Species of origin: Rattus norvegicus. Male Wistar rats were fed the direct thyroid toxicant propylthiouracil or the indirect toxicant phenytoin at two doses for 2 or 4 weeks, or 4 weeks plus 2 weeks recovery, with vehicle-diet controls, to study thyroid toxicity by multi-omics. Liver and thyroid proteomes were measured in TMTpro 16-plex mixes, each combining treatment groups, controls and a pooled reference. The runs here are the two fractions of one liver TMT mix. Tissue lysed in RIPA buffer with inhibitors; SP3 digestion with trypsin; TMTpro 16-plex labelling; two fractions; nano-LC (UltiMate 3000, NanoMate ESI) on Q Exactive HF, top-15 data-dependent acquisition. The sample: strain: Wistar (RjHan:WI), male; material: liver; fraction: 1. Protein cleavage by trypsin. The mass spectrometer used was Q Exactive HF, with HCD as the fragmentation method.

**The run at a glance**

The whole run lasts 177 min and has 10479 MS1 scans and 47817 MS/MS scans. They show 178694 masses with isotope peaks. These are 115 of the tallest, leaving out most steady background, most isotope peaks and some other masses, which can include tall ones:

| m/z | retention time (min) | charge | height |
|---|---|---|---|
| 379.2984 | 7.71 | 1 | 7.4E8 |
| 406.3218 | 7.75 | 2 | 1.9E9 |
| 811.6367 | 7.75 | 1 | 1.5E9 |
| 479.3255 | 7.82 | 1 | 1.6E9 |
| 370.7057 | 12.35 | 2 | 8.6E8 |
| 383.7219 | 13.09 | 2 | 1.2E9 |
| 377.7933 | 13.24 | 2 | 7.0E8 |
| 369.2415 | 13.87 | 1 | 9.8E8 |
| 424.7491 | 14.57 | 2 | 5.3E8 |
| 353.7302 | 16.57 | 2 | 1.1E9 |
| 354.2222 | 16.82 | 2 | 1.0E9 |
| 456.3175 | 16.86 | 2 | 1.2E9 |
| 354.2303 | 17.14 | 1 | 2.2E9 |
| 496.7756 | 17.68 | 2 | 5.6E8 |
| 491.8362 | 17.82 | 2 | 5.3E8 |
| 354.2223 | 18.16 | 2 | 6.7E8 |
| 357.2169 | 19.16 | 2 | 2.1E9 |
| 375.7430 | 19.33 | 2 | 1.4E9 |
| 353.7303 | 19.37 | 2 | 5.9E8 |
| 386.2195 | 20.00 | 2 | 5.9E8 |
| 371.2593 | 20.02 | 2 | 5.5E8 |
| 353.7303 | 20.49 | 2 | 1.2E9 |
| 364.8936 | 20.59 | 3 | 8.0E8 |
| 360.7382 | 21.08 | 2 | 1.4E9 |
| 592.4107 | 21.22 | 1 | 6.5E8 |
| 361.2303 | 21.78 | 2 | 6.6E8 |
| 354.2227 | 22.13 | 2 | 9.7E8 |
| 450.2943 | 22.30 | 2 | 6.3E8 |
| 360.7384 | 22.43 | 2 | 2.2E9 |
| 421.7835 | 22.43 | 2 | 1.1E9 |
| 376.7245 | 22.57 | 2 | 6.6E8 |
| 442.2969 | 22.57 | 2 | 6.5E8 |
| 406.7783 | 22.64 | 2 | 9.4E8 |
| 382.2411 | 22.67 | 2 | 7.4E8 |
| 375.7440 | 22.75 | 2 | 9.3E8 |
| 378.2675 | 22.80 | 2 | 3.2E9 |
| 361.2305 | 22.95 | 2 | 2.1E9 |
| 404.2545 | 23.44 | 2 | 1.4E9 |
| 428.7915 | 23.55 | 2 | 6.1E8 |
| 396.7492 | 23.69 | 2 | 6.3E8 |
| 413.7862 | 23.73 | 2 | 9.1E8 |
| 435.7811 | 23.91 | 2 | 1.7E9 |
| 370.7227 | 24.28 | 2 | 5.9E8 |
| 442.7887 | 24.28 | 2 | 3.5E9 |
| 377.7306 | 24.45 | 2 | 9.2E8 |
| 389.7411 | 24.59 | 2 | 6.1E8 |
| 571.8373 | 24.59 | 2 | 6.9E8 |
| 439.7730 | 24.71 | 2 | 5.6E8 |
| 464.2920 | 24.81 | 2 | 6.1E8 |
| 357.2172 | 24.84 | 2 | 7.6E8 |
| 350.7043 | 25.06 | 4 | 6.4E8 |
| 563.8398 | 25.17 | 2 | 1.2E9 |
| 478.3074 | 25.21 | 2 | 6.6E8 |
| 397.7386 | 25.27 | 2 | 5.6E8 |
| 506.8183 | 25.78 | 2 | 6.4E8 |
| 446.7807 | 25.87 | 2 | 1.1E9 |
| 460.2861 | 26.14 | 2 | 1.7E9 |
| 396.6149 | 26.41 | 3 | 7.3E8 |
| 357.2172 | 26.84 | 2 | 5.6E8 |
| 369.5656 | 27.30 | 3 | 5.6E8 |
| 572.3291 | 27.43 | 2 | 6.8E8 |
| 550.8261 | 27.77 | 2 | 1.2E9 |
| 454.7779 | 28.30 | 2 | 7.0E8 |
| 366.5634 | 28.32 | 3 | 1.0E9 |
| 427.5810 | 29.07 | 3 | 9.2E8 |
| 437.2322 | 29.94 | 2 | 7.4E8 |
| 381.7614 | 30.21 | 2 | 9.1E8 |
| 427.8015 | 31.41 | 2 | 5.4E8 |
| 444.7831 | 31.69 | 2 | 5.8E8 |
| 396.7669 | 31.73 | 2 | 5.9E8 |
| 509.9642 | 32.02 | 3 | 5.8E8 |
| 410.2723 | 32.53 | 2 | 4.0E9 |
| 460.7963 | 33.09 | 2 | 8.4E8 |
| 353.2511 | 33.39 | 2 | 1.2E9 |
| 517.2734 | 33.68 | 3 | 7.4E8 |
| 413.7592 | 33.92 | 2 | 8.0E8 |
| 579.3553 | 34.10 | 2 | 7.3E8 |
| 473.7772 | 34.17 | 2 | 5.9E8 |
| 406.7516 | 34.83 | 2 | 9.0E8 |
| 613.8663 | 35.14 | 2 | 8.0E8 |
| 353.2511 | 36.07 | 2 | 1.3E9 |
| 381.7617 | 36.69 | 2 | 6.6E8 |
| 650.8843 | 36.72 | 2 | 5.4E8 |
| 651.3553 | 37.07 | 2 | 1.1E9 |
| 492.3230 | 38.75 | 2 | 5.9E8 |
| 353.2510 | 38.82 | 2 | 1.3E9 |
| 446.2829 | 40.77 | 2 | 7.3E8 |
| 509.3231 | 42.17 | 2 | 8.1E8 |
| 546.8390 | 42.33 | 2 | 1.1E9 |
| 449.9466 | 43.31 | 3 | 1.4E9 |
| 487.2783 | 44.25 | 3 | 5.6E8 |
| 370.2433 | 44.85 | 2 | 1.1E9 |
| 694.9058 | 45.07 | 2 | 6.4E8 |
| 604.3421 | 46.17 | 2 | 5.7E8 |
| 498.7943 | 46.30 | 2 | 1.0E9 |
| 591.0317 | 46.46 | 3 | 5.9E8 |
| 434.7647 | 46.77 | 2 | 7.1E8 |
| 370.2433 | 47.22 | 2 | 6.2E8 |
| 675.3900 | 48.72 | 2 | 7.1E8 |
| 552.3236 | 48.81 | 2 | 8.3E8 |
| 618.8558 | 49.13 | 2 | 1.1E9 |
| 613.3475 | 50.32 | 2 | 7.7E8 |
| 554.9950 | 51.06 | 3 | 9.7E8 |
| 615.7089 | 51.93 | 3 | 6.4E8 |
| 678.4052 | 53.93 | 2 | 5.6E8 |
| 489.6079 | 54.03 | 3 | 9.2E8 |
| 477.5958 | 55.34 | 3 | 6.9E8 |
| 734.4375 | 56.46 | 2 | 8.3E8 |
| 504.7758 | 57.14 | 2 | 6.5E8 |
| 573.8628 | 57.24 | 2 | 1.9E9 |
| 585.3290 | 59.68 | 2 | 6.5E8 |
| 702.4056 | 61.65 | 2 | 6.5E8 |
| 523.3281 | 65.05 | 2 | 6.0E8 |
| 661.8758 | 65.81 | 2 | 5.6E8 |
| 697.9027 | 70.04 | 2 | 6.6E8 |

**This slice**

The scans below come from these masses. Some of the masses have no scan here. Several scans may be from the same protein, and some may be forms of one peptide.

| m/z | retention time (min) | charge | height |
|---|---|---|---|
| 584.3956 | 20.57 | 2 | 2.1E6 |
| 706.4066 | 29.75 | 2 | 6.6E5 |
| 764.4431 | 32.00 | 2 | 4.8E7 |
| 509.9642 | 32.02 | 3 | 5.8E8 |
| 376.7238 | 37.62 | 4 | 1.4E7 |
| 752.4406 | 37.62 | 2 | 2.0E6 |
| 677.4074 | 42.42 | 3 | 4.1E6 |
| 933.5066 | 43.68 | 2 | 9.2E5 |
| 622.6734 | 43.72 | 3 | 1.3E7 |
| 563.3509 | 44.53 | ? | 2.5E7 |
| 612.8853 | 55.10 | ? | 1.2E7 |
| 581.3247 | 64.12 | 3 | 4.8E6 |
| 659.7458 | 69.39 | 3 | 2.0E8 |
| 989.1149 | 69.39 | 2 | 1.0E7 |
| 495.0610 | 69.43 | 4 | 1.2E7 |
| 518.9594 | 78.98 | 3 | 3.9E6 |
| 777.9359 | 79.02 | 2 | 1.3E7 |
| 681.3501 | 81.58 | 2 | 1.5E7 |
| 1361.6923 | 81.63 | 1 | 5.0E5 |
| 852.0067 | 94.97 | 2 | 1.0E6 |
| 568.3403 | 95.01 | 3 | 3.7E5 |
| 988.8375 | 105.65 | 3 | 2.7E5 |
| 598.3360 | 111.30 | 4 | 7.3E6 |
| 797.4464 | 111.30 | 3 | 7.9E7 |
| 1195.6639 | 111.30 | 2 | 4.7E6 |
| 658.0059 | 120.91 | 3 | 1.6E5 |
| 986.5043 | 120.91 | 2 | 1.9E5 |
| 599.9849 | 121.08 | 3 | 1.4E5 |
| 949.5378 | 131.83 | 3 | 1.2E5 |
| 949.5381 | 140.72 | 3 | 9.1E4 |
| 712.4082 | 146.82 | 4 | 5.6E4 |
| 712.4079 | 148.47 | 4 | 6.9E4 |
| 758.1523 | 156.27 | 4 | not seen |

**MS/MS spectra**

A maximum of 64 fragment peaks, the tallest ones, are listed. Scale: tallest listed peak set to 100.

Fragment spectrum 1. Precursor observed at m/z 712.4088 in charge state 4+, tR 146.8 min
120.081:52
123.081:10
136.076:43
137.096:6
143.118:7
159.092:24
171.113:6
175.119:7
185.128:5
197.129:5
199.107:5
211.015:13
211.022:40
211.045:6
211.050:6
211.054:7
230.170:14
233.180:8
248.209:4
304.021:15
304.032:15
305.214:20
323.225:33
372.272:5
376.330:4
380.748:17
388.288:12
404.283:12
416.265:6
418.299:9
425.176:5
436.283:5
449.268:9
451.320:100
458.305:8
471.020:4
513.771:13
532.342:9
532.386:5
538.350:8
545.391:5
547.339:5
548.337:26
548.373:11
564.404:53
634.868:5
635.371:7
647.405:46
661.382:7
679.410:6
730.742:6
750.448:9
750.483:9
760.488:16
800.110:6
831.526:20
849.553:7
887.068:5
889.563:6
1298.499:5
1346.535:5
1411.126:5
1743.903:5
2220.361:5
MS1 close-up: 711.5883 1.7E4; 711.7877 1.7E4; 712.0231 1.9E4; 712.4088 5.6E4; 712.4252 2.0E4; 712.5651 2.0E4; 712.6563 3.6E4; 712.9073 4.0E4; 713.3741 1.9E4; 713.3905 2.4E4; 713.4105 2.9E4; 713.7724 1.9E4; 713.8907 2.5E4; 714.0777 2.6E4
Annotated peaks: 136.08 (imm Y) | 143.12 (GL-CO internal) | 159.09 (imm W) | 171.11 (GL internal) | 185.13 (LA internal) | 305.21 (tag ion) | 449.27 (b_2) | 451.32 (y_1) | 548.34 (b_3) | 564.40 (y_2) | 647.41 (b_4) | 750.48 (y_3) | 760.49 (b_5) | 831.53 (b_6) | 849.55 (y_4)
Best candidate: [+304.2071]-GSVVLAYSGGLDTSC[+57.0215]ILVWLK[+304.2071]
Match probability: 90%
From: Argininosuccinate synthase (Ass1, P09034)

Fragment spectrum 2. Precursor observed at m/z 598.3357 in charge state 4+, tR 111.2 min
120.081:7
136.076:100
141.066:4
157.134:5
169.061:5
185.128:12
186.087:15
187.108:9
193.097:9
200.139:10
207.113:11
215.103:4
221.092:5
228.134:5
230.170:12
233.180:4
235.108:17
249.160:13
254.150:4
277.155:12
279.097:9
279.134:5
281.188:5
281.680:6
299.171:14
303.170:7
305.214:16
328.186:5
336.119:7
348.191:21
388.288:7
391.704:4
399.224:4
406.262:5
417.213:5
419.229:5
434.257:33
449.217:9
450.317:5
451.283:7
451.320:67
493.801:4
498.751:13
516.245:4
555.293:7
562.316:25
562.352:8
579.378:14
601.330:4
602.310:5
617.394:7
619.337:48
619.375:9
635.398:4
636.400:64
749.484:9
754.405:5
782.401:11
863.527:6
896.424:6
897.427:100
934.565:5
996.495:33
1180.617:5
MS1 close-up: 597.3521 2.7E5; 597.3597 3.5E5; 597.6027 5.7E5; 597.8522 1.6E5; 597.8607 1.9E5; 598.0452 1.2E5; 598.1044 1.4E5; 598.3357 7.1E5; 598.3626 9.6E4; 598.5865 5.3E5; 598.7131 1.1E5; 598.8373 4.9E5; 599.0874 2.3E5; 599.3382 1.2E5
Annotated peaks: 136.08 (imm Y) | 157.13 (IA-CO internal) | 185.13 (IA internal) | 186.09 (QG internal) | 187.11 (DV-CO internal) | 193.10 (GY-CO internal) | 200.14 (NI-CO internal) | 207.11 (AY-CO internal) | 215.10 (DV internal) | 221.09 (GY internal) | 228.13 (NI internal) | 235.11 (AY internal) | 249.16 (YL-CO internal) | 277.16 (YL internal) | 279.10 (YD internal) | 281.68 (y_2-NH3++) | 299.17 (LAN internal) | 305.21 (tag ion) | 328.19 (DVI internal) | 336.12 (GYD internal) | 348.19 (IAY internal) | 399.22 (DVIA internal) | 406.26 (a_1) | 419.23 (AYLA internal) | 434.26 (b_1) | 451.32 (y_1) | 562.32 (b_2) | 562.35 (y_2-NH3) | 579.38 (y_2) | 601.33 (b_3-H2O) | 602.31 (b_3-NH3) | 619.34 (b_3) | 619.38 (y_3-NH3) | 636.40 (y_3) | 749.48 (y_4) | 754.41 (a_4) | 782.40 (b_4) | 863.53 (y_5) | 897.43 (b_5) | 934.57 (y_6) | 996.50 (b_6) | 1180.62 (b_8)
Best candidate: [+304.2071]-EQGYDVIAYLANIGQK[+304.2071]
Match probability: 99%
From: Argininosuccinate synthase (Ass1, P09034)

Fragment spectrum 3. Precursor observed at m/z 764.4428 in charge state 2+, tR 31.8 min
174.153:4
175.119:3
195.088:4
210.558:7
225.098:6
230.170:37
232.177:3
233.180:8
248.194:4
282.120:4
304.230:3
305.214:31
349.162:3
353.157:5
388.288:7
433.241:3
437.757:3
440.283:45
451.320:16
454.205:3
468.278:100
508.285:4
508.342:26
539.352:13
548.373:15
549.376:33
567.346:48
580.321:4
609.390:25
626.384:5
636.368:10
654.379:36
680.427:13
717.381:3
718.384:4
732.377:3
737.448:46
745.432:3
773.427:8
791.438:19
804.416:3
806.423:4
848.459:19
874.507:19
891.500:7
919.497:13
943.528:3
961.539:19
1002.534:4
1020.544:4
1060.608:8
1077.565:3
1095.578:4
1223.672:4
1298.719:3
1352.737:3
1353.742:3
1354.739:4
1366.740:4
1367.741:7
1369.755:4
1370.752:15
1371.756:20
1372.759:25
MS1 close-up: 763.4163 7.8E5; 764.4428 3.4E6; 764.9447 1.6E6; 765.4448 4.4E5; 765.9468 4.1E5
Annotated peaks: 195.09 (HG internal) | 225.10 (SH internal) | 282.12 (SHG internal) | 305.21 (tag ion) | 353.16 (SHGA internal) | 437.76 (y_6++) | 440.28 (a_1) | 451.32 (y_1) | 468.28 (b_1) | 508.34 (y_2) | 539.35 (a_2) | 567.35 (b_2) | 609.39 (y_3) | 626.38 (a_3) | 636.37 (b_3-H2O) | 654.38 (b_3) | 680.43 (y_4) | 737.45 (y_5) | 773.43 (b_4-H2O) | 791.44 (b_4) | 848.46 (b_5) | 874.51 (y_6) | 891.50 (a_6) | 919.50 (b_6) | 943.53 (y_7-H2O) | 961.54 (y_7) | 1002.53 (b_7-H2O) | 1020.54 (b_7) | 1060.61 (y_8) | 1077.57 (b_8)
Best candidate: [+304.2071]-YVSHGATGK[+304.2071]
Match probability: 99%
From: Argininosuccinate synthase (Ass1, P09034)

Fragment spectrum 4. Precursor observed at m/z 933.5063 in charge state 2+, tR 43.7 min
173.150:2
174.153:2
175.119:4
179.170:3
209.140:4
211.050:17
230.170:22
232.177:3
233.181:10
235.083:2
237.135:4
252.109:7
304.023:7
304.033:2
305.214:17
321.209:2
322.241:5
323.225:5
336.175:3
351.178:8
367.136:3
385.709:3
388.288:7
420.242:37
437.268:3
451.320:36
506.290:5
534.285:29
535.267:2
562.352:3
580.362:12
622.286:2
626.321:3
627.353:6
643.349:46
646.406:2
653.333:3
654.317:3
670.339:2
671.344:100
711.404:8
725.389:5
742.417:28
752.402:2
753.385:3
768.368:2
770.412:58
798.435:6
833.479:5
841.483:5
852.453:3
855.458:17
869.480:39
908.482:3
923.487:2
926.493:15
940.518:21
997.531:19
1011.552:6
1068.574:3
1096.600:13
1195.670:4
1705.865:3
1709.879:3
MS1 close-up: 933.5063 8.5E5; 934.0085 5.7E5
Annotated peaks: 209.14 (HV-CO internal) | 237.14 (HV internal) | 252.11 (NH internal) | 305.21 (tag ion) | 351.18 (NHV internal) | 420.24 (b_1) | 451.32 (y_1) | 534.29 (b_2) | 562.35 (y_2-H2O) | 580.36 (y_2) | 643.35 (a_3) | 653.33 (b_3-H2O) | 654.32 (b_3-NH3) | 671.34 (b_3) | 711.40 (y_3) | 742.42 (a_4) | 752.40 (b_4-H2O) | 753.39 (b_4-NH3) | 770.41 (b_4) | 798.44 (y_4) | 841.48 (a_5) | 852.45 (b_5-NH3) | 855.46 (y_5) | 869.48 (b_5) | 908.48 (y_6-H2O) | 923.49 (b_6-NH3) | 926.49 (y_6) | 940.52 (b_6) | 997.53 (y_7) | 1011.55 (b_7) | 1068.57 (b_8) | 1096.60 (y_8) | 1195.67 (y_9)
Best candidate: [+304.2071]-DNHVVAAGSMEK[+304.2071]
Match probability: 99%
From: Nicotinate-nucleotide pyrophosphorylase [carboxylating] (Qprt, Q5I0M2)

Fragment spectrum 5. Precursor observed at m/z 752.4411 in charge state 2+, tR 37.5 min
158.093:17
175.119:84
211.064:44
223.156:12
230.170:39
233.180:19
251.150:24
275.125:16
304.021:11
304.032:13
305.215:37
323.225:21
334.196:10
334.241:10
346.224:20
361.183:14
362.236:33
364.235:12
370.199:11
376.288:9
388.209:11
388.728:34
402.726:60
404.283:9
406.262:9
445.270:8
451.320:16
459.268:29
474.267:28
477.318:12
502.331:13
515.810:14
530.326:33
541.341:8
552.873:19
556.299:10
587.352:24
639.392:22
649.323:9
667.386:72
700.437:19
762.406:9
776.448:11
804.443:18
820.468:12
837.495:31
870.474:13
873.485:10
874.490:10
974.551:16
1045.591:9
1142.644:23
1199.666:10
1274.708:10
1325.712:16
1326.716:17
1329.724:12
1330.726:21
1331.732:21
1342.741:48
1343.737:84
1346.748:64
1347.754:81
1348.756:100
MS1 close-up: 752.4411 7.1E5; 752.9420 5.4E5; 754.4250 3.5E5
Annotated peaks: 158.09 (y_1-NH3) | 175.12 (y_1) | 305.22 (tag ion) | 334.24 (a_1) | 361.18 (y_3) | 362.24 (b_1) | 364.24 (HLL internal) | 388.21 (HHL internal) | 402.73 (b_5++) | 459.27 (b_6++) | 474.27 (y_4) | 477.32 (HLLL internal) | 502.33 (a_3) | 515.81 (b_7++) | 530.33 (b_3) | 556.30 (PAHHL internal) | 587.35 (y_5) | 639.39 (a_4) | 667.39 (b_4) | 700.44 (y_6) | 776.45 (a_5) | 804.44 (b_5) | 820.47 (y_7-NH3) | 837.50 (y_7) | 974.55 (y_8) | 1045.59 (y_9) | 1142.64 (y_10)
Best candidate: [+304.2071]-GPAHHLLLGER
Match probability: 99%
From: Nicotinate-nucleotide pyrophosphorylase [carboxylating] (Qprt, Q5I0M2)

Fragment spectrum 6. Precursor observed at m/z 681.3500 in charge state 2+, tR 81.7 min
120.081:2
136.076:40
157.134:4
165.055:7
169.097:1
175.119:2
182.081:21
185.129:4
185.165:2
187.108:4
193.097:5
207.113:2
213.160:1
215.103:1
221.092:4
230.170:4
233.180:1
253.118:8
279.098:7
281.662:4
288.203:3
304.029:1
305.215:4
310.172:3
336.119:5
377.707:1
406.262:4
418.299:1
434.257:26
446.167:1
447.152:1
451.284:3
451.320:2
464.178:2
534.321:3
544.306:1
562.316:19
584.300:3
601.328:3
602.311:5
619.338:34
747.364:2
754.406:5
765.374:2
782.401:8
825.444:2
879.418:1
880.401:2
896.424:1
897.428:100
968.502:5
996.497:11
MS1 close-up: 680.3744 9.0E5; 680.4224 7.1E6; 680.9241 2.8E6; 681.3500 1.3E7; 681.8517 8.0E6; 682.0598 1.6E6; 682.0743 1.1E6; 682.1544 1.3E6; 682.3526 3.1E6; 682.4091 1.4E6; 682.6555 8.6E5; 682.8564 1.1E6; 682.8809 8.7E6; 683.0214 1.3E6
Compared with scan 2, this peptide measures about 1028.63 Da lighter. Recurring here: that scan's b_1, b_2, b_3, b_4, b_5 and b_6.
Annotated peaks: 136.08 (imm Y) | 157.13 (IA-CO internal) | 182.08 (y_1) | 185.13 (IA internal) | 185.17 (VI-CO internal) | 187.11 (DV-CO internal) | 193.10 (GY-CO internal) | 213.16 (VI internal) | 215.10 (DV internal) | 221.09 (GY internal) | 253.12 (y_2) | 279.10 (YD internal) | 305.22 (tag ion) | 336.12 (GYD internal) | 406.26 (a_1) | 434.26 (b_1) | 464.18 (QGYD internal) | 534.32 (a_2) | 544.31 (b_2-H2O) | 562.32 (b_2) | 601.33 (b_3-H2O) | 602.31 (b_3-NH3) | 619.34 (b_3) | 754.41 (a_4) | 765.37 (b_4-NH3) | 782.40 (b_4) | 879.42 (b_5-H2O) | 880.40 (b_5-NH3) | 897.43 (b_5) | 968.50 (a_6) | 996.50 (b_6)
Best candidate: [+304.2071]-EQGYDVIAY
Match probability: 99%
From: Argininosuccinate synthase (Ass1, P09034)

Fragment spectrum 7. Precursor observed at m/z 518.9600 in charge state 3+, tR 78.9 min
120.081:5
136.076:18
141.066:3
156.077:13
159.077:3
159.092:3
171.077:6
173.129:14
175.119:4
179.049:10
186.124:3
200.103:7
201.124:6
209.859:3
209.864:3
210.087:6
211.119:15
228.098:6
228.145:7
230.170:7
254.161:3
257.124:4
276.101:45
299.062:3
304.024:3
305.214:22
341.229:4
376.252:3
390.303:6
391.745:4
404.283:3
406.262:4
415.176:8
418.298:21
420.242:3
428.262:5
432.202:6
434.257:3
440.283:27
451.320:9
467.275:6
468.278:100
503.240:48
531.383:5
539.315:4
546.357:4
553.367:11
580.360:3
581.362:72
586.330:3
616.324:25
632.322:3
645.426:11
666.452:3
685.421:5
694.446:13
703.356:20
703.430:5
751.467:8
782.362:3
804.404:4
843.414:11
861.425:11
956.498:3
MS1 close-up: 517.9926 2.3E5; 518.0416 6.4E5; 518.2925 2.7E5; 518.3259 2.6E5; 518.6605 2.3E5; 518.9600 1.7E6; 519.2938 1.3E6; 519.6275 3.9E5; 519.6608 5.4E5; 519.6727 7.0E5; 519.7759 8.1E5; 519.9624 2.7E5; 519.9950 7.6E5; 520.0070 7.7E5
Annotated peaks: 136.08 (imm Y) | 141.07 (GT-H2O internal) | 159.08 (GT internal) | 173.13 (SL-CO internal) | 179.05 (y_1) | 201.12 (SL internal) | 228.15 (AR internal) | 254.16 (RP internal) | 276.10 (y_2) | 305.21 (tag ion) | 341.23 (LAR internal) | 415.18 (y_3-NH3) | 428.26 (SLAR internal) | 432.20 (y_3) | 440.28 (a_1) | 468.28 (b_1) | 503.24 (y_4) | 553.37 (a_2) | 581.36 (b_2) | 616.32 (y_5) | 666.45 (a_3) | 694.45 (b_3) | 703.36 (y_6) | 751.47 (b_4) | 804.40 (y_7) | 843.41 (y_8-H2O) | 861.43 (y_8) | 956.50 (y_9-H2O)
Best candidate: [+304.2071]-YLLGTSLARPC[+57.0215]
Match probability: 99%
From: Argininosuccinate synthase (Ass1, P09034)

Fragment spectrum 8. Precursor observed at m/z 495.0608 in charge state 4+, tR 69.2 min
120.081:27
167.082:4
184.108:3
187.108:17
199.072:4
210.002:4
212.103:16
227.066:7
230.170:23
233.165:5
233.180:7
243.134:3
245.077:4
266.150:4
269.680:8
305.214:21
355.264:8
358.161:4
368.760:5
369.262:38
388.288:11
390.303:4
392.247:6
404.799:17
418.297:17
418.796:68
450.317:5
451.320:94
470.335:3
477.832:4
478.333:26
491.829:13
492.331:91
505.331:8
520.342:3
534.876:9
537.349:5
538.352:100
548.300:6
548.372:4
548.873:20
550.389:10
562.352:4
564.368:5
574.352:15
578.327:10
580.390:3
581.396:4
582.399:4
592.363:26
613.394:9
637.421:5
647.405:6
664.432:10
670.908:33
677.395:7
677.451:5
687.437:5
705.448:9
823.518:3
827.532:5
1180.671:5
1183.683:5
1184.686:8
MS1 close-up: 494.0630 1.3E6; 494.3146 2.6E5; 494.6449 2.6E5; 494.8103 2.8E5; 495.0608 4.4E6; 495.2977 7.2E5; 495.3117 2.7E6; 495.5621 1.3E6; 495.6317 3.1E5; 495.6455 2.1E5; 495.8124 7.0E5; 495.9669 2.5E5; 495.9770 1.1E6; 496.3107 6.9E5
Annotated peaks: 120.08 (imm F) | 187.11 (VS internal) | 227.07 (ED-H2O internal) | 243.13 (IE internal) | 245.08 (ED internal) | 269.68 (y_2++) | 305.21 (tag ion) | 358.16 (IED internal) | 369.26 (b_1++) | 418.80 (b_2++) | 451.32 (y_1) | 492.33 (b_3++) | 520.34 (y_2-H2O) | 538.35 (y_2) | 548.87 (b_4++) | 613.39 (b_5++) | 637.42 (y_3) | 670.91 (b_6++)
Best candidate: [+304.2071]-K[+304.2071]VFIEDVSK[+304.2071]
Match probability: 99%
From: Argininosuccinate synthase (Ass1, P09034)

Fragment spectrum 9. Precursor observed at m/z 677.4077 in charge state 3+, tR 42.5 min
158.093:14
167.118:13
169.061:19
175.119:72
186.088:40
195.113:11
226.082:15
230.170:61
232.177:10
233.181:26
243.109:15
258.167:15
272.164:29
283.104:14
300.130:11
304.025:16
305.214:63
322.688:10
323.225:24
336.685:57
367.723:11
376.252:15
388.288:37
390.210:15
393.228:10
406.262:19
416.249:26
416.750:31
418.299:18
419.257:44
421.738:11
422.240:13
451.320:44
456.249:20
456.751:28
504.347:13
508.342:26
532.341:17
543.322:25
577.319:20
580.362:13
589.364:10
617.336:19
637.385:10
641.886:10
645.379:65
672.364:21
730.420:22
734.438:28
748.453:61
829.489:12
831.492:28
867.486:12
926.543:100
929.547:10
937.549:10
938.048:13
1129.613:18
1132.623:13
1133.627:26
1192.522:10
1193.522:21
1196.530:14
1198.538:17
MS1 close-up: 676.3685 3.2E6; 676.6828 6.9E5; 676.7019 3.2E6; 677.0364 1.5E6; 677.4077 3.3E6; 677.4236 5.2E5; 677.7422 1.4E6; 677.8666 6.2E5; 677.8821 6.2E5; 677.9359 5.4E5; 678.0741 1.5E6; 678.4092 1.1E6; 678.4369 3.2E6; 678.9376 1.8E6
Annotated peaks: 305.21 (tag ion) | 419.26 (b_1) | 451.32 (y_1) | 504.35 (a_2) | 532.34 (b_2) | 580.36 (y_2) | 589.36 (b_3) | 641.89 (b_7++) | 748.45 (y_4)
Best candidate: [+304.2071]-NIGSSSK[+304.2071]PAEK[+304.2071]
Match probability: 90%
From: Calpastatin (Cast, P27321)

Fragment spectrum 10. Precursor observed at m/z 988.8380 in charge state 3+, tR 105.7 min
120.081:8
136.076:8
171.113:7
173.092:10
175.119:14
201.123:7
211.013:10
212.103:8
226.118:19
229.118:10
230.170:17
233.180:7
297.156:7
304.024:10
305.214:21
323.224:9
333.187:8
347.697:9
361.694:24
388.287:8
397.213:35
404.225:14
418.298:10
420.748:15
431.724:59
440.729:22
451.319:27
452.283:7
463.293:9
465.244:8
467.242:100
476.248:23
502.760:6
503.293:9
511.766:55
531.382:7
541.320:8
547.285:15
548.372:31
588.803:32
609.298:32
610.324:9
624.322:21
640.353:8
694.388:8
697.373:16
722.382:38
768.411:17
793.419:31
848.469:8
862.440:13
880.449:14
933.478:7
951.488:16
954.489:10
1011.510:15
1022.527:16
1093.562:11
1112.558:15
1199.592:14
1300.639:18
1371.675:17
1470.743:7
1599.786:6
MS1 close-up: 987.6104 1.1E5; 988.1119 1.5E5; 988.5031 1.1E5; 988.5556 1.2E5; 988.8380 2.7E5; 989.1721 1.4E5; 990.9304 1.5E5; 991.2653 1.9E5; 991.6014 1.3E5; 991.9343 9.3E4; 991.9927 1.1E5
Annotated peaks: 175.12 (y_1) | 305.21 (tag ion) | 333.19 (y_3) | 404.23 (y_4) | 465.24 (b_1) | 503.29 (y_5) | 609.30 (b_3) | 640.35 (y_6) | 694.39 (a_4) | 697.37 (y_7) | 722.38 (b_4) | 768.41 (y_8) | 793.42 (b_5) | 862.44 (b_6-H2O) | 880.45 (b_6) | 933.48 (b_7-H2O) | 951.49 (b_7) | 954.49 (y_9) | 1011.51 (y_10) | 1022.53 (b_8) | 1093.56 (b_9) | 1112.56 (y_11) | 1199.59 (y_12) | 1300.64 (y_13) | 1371.68 (y_14) | 1470.74 (y_15) | 1599.79 (y_16)
Best candidate: [+304.2071]-C[+57.0215]SGIASAAATAVEVATSTGWAGHVAGTR via the M+1 peak
Match probability: 99%
From: Nicotinate-nucleotide pyrophosphorylase [carboxylating] (Qprt, Q5I0M2)

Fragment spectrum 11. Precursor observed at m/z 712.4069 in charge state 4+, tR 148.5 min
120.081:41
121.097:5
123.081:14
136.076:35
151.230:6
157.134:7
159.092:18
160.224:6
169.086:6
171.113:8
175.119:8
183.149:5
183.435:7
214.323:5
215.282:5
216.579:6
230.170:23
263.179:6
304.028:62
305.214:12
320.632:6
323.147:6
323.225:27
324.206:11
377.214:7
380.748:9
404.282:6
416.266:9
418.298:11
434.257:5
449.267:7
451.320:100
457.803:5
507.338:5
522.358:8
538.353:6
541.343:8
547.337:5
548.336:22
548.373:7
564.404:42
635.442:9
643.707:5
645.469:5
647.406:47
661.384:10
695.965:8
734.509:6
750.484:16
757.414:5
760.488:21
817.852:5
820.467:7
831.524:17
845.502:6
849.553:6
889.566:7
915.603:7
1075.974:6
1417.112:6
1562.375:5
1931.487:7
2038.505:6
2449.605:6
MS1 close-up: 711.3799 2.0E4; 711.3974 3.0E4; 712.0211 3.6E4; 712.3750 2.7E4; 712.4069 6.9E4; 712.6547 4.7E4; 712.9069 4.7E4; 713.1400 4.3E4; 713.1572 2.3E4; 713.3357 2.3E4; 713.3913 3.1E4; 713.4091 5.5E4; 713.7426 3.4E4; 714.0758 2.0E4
The same precursor as scan 1, but 2 min later. Recurring here: that scan's b_3, b_4, b_5, b_6, y_1, y_2, y_3 and y_4.
Annotated peaks: 136.08 (imm Y) | 159.09 (imm W) | 171.11 (GL internal) | 305.21 (tag ion) | 449.27 (b_2) | 451.32 (y_1) | 548.34 (b_3) | 564.40 (y_2) | 647.41 (b_4) | 750.48 (y_3) | 760.49 (b_5) | 831.52 (b_6) | 849.55 (y_4)
Best candidate: [+304.2071]-GSVVLAYSGGLDTSC[+57.0215]ILVWLK[+304.2071]
Match probability: 99%
From: Argininosuccinate synthase (Ass1, P09034)

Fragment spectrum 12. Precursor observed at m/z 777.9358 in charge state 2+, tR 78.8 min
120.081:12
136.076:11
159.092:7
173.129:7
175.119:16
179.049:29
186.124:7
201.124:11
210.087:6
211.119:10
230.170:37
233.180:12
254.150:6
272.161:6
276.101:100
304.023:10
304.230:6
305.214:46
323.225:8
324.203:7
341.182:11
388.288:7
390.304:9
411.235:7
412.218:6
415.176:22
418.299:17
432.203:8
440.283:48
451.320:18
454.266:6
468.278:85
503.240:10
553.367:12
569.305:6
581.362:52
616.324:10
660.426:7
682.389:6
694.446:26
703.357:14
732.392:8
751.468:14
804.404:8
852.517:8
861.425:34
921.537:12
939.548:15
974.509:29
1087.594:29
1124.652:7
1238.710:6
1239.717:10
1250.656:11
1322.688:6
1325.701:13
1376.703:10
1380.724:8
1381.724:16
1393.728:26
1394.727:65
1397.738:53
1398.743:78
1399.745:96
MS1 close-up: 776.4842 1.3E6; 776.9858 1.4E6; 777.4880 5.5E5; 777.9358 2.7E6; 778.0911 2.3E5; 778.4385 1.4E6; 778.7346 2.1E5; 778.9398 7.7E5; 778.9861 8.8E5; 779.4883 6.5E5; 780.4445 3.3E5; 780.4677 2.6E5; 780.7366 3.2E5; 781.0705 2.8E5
Same neutral mass as scan 7, in a different charge state and at about the same time. The peaks in common include that scan's y_1, y_2, y_3, y_4, y_5, y_6, y_7 and y_8.
Annotated peaks: 136.08 (imm Y) | 173.13 (SL-CO internal) | 179.05 (y_1) | 201.12 (SL internal) | 254.15 (LGT-H2O internal) | 272.16 (LGT internal) | 276.10 (y_2) | 305.21 (tag ion) | 415.18 (y_3-NH3) | 432.20 (y_3) | 440.28 (a_1) | 468.28 (b_1) | 503.24 (y_4) | 553.37 (a_2) | 581.36 (b_2) | 616.32 (y_5) | 694.45 (b_3) | 703.36 (y_6) | 751.47 (b_4) | 804.40 (y_7) | 852.52 (b_5) | 861.43 (y_8) | 921.54 (b_6-H2O) | 939.55 (b_6) | 974.51 (y_9) | 1087.59 (y_10)
Best candidate: [+304.2071]-YLLGTSLARPC[+57.0215]
Match probability: 99%
From: Argininosuccinate synthase (Ass1, P09034)

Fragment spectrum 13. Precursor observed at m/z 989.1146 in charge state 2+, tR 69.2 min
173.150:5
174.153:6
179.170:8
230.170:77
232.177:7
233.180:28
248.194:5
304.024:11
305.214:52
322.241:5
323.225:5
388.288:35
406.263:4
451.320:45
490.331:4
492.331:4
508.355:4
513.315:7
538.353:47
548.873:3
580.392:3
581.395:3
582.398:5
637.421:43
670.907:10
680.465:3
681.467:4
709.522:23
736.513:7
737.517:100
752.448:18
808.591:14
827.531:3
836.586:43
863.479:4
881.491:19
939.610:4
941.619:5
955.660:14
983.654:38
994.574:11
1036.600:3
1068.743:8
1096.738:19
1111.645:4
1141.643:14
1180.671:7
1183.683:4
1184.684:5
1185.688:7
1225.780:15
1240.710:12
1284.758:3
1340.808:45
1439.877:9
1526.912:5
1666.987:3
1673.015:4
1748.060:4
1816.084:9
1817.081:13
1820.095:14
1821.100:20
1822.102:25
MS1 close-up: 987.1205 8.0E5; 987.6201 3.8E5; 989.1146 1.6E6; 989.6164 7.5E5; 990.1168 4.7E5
Same neutral mass as scan 8, at another charge and at about the same time. Shared peaks include that scan's b_4++, b_6++, y_1, y_2 and y_3.
Annotated peaks: 305.21 (tag ion) | 451.32 (y_1) | 538.35 (y_2) | 548.87 (b_4++) | 637.42 (y_3) | 670.91 (b_6++) | 709.52 (a_1) | 737.52 (b_1) | 752.45 (y_4) | 808.59 (a_2) | 836.59 (b_2) | 863.48 (y_5-H2O) | 881.49 (y_5) | 955.66 (a_3) | 983.65 (b_3) | 994.57 (y_6) | 1068.74 (a_4) | 1096.74 (b_4) | 1141.64 (y_7) | 1225.78 (b_5) | 1240.71 (y_8) | 1340.81 (b_6) | 1439.88 (b_7) | 1526.91 (b_8)
Best candidate: [+304.2071]-K[+304.2071]VFIEDVSK[+304.2071]
Match probability: 99%
From: Argininosuccinate synthase (Ass1, P09034)

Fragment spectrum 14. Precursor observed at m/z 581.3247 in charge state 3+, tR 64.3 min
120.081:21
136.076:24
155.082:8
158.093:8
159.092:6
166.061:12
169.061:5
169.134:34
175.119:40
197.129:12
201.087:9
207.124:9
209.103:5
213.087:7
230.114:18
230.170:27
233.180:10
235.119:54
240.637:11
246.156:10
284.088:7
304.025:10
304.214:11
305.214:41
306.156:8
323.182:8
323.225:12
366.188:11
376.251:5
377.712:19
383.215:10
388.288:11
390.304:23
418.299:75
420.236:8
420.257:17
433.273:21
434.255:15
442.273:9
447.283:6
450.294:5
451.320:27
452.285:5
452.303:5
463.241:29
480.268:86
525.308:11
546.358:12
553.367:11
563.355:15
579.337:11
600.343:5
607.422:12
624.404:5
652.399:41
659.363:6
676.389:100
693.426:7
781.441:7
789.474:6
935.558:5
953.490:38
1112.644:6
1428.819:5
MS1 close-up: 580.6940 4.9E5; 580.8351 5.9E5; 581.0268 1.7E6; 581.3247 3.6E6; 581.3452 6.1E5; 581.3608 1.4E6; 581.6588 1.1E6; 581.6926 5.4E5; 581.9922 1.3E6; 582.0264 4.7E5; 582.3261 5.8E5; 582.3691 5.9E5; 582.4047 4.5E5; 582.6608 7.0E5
Annotated peaks: 136.08 (imm Y) | 158.09 (y_1-NH3) | 169.13 (PV-CO internal) | 175.12 (y_1) | 197.13 (PV internal) | 201.09 (AE internal) | 207.12 (PH-CO internal) | 209.10 (HA internal) | 235.12 (PH internal) | 240.64 (y_4++) | 246.16 (y_2) | 305.21 (tag ion) | 306.16 (PHA internal) | 366.19 (y_3-NH3) | 383.22 (y_3) | 390.30 (a_1) | 418.30 (b_1) | 463.24 (y_4-NH3) | 480.27 (y_4) | 553.37 (a_2) | 563.36 (b_2-H2O) | 579.34 (y_5) | 624.40 (a_3) | 652.40 (b_3) | 659.36 (y_6-NH3) | 676.39 (y_6) | 781.44 (b_4) | 789.47 (y_7) | 953.49 (b_6)
Best candidate: [+304.2071]-LYAEGDIPVPHAR
Match probability: 99%
From: Nicotinate-nucleotide pyrophosphorylase [carboxylating] (Qprt, Q5I0M2)

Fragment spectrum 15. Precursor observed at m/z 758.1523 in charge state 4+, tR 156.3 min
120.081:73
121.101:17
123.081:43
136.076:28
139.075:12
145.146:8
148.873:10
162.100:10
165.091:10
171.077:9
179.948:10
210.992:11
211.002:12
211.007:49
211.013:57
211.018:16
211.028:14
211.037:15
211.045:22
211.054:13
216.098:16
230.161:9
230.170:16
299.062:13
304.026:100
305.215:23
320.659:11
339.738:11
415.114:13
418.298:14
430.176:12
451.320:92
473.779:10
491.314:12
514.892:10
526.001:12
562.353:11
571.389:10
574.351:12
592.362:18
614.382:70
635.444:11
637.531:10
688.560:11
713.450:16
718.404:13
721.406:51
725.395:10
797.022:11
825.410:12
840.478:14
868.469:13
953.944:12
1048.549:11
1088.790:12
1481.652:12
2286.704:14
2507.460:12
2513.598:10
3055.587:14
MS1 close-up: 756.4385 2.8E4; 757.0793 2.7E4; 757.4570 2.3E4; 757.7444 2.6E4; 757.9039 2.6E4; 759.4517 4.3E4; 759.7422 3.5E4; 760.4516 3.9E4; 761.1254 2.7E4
Annotated peaks: none
Best candidate: unidentified

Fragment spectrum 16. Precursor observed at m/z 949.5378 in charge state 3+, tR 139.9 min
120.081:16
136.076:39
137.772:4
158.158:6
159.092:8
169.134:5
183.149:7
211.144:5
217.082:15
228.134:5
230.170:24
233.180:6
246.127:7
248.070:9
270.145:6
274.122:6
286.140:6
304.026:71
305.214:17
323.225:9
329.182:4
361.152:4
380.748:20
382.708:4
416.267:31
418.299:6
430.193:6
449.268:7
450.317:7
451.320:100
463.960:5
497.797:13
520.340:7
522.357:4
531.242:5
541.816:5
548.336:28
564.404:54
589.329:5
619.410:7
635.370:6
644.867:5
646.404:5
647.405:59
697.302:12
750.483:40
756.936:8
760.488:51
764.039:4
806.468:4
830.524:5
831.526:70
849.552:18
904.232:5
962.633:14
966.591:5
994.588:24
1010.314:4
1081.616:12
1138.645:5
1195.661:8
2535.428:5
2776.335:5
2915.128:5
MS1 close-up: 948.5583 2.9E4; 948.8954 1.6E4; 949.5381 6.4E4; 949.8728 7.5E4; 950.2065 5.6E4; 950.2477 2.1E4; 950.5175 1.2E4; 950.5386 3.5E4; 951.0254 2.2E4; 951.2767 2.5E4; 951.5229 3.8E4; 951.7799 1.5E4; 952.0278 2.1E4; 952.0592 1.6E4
Same neutral mass as scan 11, in a different charge state, but 9 min earlier. The peaks in common include that scan's b_3, b_4, b_5, b_6, y_1, y_2, y_3 and y_4.
Annotated peaks: 136.08 (imm Y) | 159.09 (imm W) | 217.08 (DT internal) | 228.13 (GGL internal) | 246.13 (C[+57.0215]I-CO internal) | 248.07 (SC[+57.0215] internal) | 274.12 (C[+57.0215]I internal) | 286.14 (GLD internal) | 305.21 (tag ion) | 361.15 (SC[+57.0215]I internal) | 449.27 (b_2) | 451.32 (y_1) | 520.34 (a_3) | 548.34 (b_3) | 564.40 (y_2) | 619.41 (a_4) | 647.41 (b_4) | 750.48 (y_3) | 760.49 (b_5) | 831.53 (b_6) | 849.55 (y_4) | 962.63 (y_5) | 966.59 (a_7) | 994.59 (b_7) | 1081.62 (b_8) | 1138.65 (b_9) | 1195.66 (b_10)
Best candidate: [+304.2071]-GSVVLAYSGGLDTSC[+57.0215]ILVWLK[+304.2071]
Match probability: 99%
From: Argininosuccinate synthase (Ass1, P09034)

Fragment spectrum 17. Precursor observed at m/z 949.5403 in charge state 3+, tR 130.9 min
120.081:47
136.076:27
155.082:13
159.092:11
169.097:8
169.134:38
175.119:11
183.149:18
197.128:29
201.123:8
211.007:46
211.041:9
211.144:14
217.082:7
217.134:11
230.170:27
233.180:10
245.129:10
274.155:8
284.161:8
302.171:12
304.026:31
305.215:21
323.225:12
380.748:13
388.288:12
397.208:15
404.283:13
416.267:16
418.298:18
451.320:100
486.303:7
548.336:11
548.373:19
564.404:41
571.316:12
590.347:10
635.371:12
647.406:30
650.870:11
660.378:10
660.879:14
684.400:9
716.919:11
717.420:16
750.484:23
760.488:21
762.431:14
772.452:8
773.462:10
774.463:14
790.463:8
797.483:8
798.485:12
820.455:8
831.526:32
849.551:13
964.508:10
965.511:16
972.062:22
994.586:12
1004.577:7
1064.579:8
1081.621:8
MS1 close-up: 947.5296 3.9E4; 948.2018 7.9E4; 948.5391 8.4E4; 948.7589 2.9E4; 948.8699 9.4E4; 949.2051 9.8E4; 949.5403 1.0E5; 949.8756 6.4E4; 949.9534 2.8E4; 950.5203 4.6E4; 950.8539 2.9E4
The same neutral mass as scan 11, at another charge, but 18 min earlier. Recurring here: that scan's b_3, b_4, b_5, b_6, y_1, y_2, y_3 and y_4.
Annotated peaks: 136.08 (imm Y) | 159.09 (imm W) | 305.22 (tag ion) | 451.32 (y_1) | 548.34 (b_3) | 564.40 (y_2) | 647.41 (b_4) | 750.48 (y_3) | 760.49 (b_5) | 831.53 (b_6) | 849.55 (y_4) | 994.59 (b_7) | 1081.62 (b_8)
Best candidate: [+304.2071]-GSVVLAYSGGLDTSC[+57.0215]ILVWLK[+304.2071]
Match probability: 99%
From: Argininosuccinate synthase (Ass1, P09034)

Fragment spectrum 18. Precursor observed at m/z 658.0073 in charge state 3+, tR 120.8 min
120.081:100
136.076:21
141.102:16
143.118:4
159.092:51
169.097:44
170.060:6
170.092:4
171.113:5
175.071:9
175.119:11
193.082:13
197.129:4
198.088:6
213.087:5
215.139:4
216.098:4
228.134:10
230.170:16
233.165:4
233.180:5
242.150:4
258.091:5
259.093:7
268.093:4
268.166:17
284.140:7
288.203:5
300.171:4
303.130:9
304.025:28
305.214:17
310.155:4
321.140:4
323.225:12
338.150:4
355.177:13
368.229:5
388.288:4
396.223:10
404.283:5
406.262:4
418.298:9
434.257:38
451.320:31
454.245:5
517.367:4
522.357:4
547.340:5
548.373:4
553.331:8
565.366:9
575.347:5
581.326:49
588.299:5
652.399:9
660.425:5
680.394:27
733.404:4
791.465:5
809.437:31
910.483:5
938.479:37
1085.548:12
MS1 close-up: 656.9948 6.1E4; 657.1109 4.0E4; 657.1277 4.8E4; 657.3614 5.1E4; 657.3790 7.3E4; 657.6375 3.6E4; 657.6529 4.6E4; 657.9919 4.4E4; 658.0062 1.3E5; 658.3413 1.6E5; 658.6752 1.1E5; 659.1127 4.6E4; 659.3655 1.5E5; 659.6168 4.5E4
Annotated peaks: 120.08 (imm F) | 141.10 (PA-CO internal) | 143.12 (AV-CO internal) | 159.09 (imm W) | 169.10 (PA internal) | 171.11 (AV internal) | 175.07 (y_2-H2O) | 193.08 (y_2) | 198.09 (QS-H2O internal) | 216.10 (QS internal) | 228.13 (VQ internal) | 259.09 (EE internal) | 268.17 (PAV internal) | 284.14 (WP internal) | 300.17 (IW internal) | 303.13 (y_3-H2O) | 305.21 (tag ion) | 321.14 (y_3) | 355.18 (WPA internal) | 396.22 (PAVQ internal) | 406.26 (a_1) | 434.26 (b_1) | 454.25 (WPAV internal) | 553.33 (a_2) | 581.33 (b_2) | 588.30 (y_6) | 652.40 (a_3) | 680.39 (b_3) | 809.44 (b_4) | 910.48 (a_5) | 938.48 (b_5) | 1085.55 (b_6)
Best candidate: [+304.2071]-EFVEEFIWPAVQSS
Match probability: 99%
From: Argininosuccinate synthase (Ass1, P09034)

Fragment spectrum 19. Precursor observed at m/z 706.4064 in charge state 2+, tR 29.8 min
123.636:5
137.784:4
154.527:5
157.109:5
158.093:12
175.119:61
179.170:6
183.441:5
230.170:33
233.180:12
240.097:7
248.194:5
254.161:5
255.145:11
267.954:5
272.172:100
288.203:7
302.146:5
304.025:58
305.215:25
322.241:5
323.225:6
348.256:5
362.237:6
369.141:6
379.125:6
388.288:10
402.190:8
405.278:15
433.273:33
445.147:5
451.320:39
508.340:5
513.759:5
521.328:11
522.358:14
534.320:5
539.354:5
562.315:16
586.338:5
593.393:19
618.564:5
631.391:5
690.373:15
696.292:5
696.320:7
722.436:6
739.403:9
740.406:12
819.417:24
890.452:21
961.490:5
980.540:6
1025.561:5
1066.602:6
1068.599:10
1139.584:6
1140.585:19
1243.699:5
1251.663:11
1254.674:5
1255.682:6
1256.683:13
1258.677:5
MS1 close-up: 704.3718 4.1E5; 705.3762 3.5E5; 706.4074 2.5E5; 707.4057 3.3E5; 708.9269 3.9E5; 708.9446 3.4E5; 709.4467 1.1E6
Annotated peaks: 305.22 (tag ion) | 405.28 (a_1) | 433.27 (b_1) | 451.32 (y_1) | 522.36 (y_2) | 534.32 (a_2) | 562.32 (b_2) | 593.39 (y_3) | 690.37 (b_3) | 722.44 (y_4) | 819.42 (b_4) | 890.45 (b_5) | 961.49 (b_6)
Best candidate: [+304.2071]-QEQEAAK[+304.2071]
Match probability: 99%
From: Cysteine--tRNA ligase, cytoplasmic (Cars1, A6HYC6)

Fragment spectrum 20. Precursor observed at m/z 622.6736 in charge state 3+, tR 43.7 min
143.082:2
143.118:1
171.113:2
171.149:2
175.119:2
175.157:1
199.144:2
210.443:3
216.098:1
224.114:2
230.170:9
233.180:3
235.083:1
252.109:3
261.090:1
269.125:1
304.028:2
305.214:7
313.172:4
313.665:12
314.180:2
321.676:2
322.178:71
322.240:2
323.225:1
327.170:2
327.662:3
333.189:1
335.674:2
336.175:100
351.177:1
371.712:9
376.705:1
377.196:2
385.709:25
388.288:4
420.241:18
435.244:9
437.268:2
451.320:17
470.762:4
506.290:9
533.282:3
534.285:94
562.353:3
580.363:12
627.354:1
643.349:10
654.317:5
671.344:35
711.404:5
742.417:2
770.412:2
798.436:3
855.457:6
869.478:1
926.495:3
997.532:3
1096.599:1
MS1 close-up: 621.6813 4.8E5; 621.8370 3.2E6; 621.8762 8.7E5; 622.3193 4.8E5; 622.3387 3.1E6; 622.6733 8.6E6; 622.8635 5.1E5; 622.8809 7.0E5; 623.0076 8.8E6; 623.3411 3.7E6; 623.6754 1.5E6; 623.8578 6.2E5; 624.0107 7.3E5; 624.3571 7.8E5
Same neutral mass as scan 4, in a different charge state and at about the same time. Recurring here: that scan's y_1, y_2, y_3, y_4, y_5, y_6, y_7 and y_8.
Annotated peaks: 143.08 (AA internal) | 143.12 (VA-CO internal) | 171.11 (VA internal) | 171.15 (VV-CO internal) | 199.14 (VV internal) | 216.10 (AGS internal) | 224.11 (NH-CO internal) | 252.11 (NH internal) | 261.09 (ME internal) | 305.21 (tag ion) | 327.17 (b_3-H2O++) | 327.66 (b_3-NH3++) | 336.18 (b_3++) | 351.18 (NHV internal) | 376.71 (b_4-H2O++) | 377.20 (b_4-NH3++) | 385.71 (b_4++) | 420.24 (b_1) | 435.24 (b_5++) | 451.32 (y_1) | 470.76 (b_6++) | 534.29 (b_2) | 562.35 (y_2-H2O) | 580.36 (y_2) | 643.35 (a_3) | 654.32 (b_3-NH3) | 671.34 (b_3) | 711.40 (y_3) | 742.42 (a_4) | 770.41 (b_4) | 798.44 (y_4) | 855.46 (y_5) | 869.48 (b_5) | 926.50 (y_6) | 997.53 (y_7) | 1096.60 (y_8)
Best candidate: [+304.2071]-DNHVVAAGSMEK[+304.2071]
Match probability: 99%
From: Nicotinate-nucleotide pyrophosphorylase [carboxylating] (Qprt, Q5I0M2)

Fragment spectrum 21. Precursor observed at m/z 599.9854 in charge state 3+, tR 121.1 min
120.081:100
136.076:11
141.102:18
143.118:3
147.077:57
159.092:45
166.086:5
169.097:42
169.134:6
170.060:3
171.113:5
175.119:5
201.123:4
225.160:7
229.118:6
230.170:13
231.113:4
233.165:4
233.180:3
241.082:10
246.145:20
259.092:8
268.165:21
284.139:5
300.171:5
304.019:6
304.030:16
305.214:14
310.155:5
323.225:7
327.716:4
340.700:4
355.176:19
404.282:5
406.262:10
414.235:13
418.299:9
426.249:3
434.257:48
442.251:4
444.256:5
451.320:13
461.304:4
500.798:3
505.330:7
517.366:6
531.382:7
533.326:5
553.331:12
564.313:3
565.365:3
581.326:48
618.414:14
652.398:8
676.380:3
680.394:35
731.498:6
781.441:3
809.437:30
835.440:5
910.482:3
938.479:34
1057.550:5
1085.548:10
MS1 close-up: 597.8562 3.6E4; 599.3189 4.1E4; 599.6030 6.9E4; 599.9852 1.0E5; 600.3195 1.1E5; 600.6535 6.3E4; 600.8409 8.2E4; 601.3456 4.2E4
Compared with scan 18, this peptide measures about 174.07 Da lighter. The peaks in common include scan 18's b_1, b_2, b_3, b_4, b_5 and b_6. Shifted by that mass: that scan's y_3 to 147.08 (y_1 here), y_6 to 414.24 (y_4 here).
Annotated peaks: 120.08 (imm F) | 141.10 (PA-CO internal) | 143.12 (AV-CO internal) | 147.08 (y_1) | 159.09 (imm W) | 169.10 (PA internal) | 171.11 (AV internal) | 229.12 (y_2-NH3) | 241.08 (EE-H2O internal) | 246.15 (y_2) | 259.09 (EE internal) | 268.17 (PAV internal) | 284.14 (WP internal) | 300.17 (IW internal) | 305.21 (tag ion) | 355.18 (WPA internal) | 406.26 (a_1) | 414.24 (y_4) | 434.26 (b_1) | 553.33 (a_2) | 581.33 (b_2) | 652.40 (a_3) | 680.39 (b_3) | 781.44 (a_4) | 809.44 (b_4) | 910.48 (a_5) | 938.48 (b_5) | 1057.55 (a_6) | 1085.55 (b_6)
Best candidate: [+304.2071]-EFVEEFIWPAVQ
Match probability: 99%
From: Argininosuccinate synthase (Ass1, P09034)

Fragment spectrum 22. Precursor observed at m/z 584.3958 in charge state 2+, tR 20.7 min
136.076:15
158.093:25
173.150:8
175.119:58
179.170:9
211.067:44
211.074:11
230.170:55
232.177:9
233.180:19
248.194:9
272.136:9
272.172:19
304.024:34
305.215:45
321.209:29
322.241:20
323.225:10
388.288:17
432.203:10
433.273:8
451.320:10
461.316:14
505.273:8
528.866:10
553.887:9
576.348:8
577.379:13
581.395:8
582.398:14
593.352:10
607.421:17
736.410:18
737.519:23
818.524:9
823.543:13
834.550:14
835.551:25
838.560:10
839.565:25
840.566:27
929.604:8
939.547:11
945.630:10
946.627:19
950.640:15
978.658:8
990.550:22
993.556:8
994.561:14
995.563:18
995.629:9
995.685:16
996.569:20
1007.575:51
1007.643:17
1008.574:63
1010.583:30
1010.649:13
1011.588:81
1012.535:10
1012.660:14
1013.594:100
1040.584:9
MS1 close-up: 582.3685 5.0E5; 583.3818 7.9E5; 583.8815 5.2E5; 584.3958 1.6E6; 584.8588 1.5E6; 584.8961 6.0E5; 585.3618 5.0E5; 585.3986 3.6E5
Annotated peaks: none
Best candidate: none found

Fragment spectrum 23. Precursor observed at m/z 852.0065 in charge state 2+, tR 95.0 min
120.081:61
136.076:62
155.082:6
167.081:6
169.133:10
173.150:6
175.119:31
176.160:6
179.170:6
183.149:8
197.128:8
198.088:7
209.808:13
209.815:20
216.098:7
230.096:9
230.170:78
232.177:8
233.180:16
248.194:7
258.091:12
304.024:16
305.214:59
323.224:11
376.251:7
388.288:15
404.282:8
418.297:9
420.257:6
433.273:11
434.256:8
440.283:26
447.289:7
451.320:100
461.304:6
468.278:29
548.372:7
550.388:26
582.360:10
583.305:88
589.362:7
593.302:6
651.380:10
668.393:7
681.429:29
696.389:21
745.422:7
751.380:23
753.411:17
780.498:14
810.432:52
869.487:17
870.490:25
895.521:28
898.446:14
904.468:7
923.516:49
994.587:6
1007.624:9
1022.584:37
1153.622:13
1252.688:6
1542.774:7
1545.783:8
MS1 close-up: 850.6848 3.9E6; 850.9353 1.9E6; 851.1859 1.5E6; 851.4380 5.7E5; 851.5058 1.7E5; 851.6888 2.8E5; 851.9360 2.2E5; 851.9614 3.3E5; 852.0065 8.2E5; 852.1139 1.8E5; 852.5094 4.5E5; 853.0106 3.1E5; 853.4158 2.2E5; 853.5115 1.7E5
Annotated peaks: 136.08 (imm Y) | 305.21 (tag ion) | 440.28 (a_1) | 451.32 (y_1) | 468.28 (b_1) | 550.39 (y_2) | 583.31 (b_2) | 668.39 (a_3) | 681.43 (y_3) | 696.39 (b_3) | 753.41 (b_4) | 780.50 (y_4) | 810.43 (b_5) | 895.52 (a_6) | 923.52 (b_6) | 994.59 (a_7) | 1007.62 (y_7) | 1022.58 (b_7) | 1153.62 (b_8) | 1252.69 (b_9)
Best candidate: [+304.2071]-YDLGGLVMVK[+304.2071]
Match probability: 99%
From: Nicotinate-nucleotide pyrophosphorylase [carboxylating] (Qprt, Q5I0M2)

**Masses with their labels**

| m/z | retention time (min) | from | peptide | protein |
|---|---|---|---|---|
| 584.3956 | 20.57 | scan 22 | unknown | - |
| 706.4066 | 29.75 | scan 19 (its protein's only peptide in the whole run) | [+304.2071]-QEQEAAK[+304.2071] | Cars1 (rests on one peptide) |
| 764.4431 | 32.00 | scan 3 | [+304.2071]-YVSHGATGK[+304.2071] | Ass1 |
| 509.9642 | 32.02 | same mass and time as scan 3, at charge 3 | [+304.2071]-YVSHGATGK[+304.2071] | Ass1 |
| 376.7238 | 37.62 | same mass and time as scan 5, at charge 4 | [+304.2071]-GPAHHLLLGER | Qprt |
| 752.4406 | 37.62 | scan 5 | [+304.2071]-GPAHHLLLGER | Qprt |
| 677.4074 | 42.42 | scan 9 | [+304.2071]-NIGSSSK[+304.2071]PAEK[+304.2071] | Cast |
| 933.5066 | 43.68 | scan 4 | [+304.2071]-DNHVVAAGSMEK[+304.2071] | Qprt |
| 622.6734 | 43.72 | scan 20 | [+304.2071]-DNHVVAAGSMEK[+304.2071] | Qprt |
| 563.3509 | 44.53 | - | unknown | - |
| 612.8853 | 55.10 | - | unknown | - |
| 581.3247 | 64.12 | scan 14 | [+304.2071]-LYAEGDIPVPHAR | Qprt |
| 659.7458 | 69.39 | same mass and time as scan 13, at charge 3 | [+304.2071]-K[+304.2071]VFIEDVSK[+304.2071] | Ass1 |
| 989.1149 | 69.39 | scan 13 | [+304.2071]-K[+304.2071]VFIEDVSK[+304.2071] | Ass1 |
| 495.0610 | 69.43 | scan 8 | [+304.2071]-K[+304.2071]VFIEDVSK[+304.2071] | Ass1 |
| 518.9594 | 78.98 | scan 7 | [+304.2071]-YLLGTSLARPC[+57.0215] | Ass1 |
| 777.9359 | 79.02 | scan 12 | [+304.2071]-YLLGTSLARPC[+57.0215] | Ass1 |
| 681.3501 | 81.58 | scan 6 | [+304.2071]-EQGYDVIAY | Ass1 |
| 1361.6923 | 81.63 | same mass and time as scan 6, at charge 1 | [+304.2071]-EQGYDVIAY | Ass1 |
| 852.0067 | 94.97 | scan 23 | [+304.2071]-YDLGGLVMVK[+304.2071] | Qprt |
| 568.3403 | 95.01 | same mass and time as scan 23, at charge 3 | [+304.2071]-YDLGGLVMVK[+304.2071] | Qprt |
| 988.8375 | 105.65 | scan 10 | [+304.2071]-C[+57.0215]SGIASAAATAVEVATSTGWAGHVAGTR via the M+1 peak | Qprt |
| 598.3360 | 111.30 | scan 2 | [+304.2071]-EQGYDVIAYLANIGQK[+304.2071] | Ass1 |
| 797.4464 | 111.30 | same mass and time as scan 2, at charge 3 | [+304.2071]-EQGYDVIAYLANIGQK[+304.2071] | Ass1 |
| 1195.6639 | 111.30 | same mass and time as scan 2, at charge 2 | [+304.2071]-EQGYDVIAYLANIGQK[+304.2071] | Ass1 |
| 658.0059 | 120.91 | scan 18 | [+304.2071]-EFVEEFIWPAVQSS | Ass1 |
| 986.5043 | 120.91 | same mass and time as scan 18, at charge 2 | [+304.2071]-EFVEEFIWPAVQSS | Ass1 |
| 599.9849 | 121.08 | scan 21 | [+304.2071]-EFVEEFIWPAVQ | Ass1 |
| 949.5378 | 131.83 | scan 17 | [+304.2071]-GSVVLAYSGGLDTSC[+57.0215]ILVWLK[+304.2071] | Ass1 |
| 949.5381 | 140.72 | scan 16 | [+304.2071]-GSVVLAYSGGLDTSC[+57.0215]ILVWLK[+304.2071] | Ass1 |
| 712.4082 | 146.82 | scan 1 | [+304.2071]-GSVVLAYSGGLDTSC[+57.0215]ILVWLK[+304.2071] | Ass1 |
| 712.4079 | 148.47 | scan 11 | [+304.2071]-GSVVLAYSGGLDTSC[+57.0215]ILVWLK[+304.2071] | Ass1 |
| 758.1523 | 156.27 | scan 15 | unknown | - |

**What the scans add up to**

- Scans 1, 2, 3, 6, 7, 8, 11, 12, 13, 16, 17, 18 and 21: 8 peptides of Argininosuccinate synthase (Ass1, P09034). These scans cover residues 5-41, 58-80, 87-97 and 113-121 of its 412 residues.
- Scans 4, 5, 10, 14, 20 and 23: 5 peptides of Nicotinate-nucleotide pyrophosphorylase [carboxylating] (Qprt, Q5I0M2). These scans cover residues 92-102, 111-138, 162-183 and 285-297 of its 299 residues.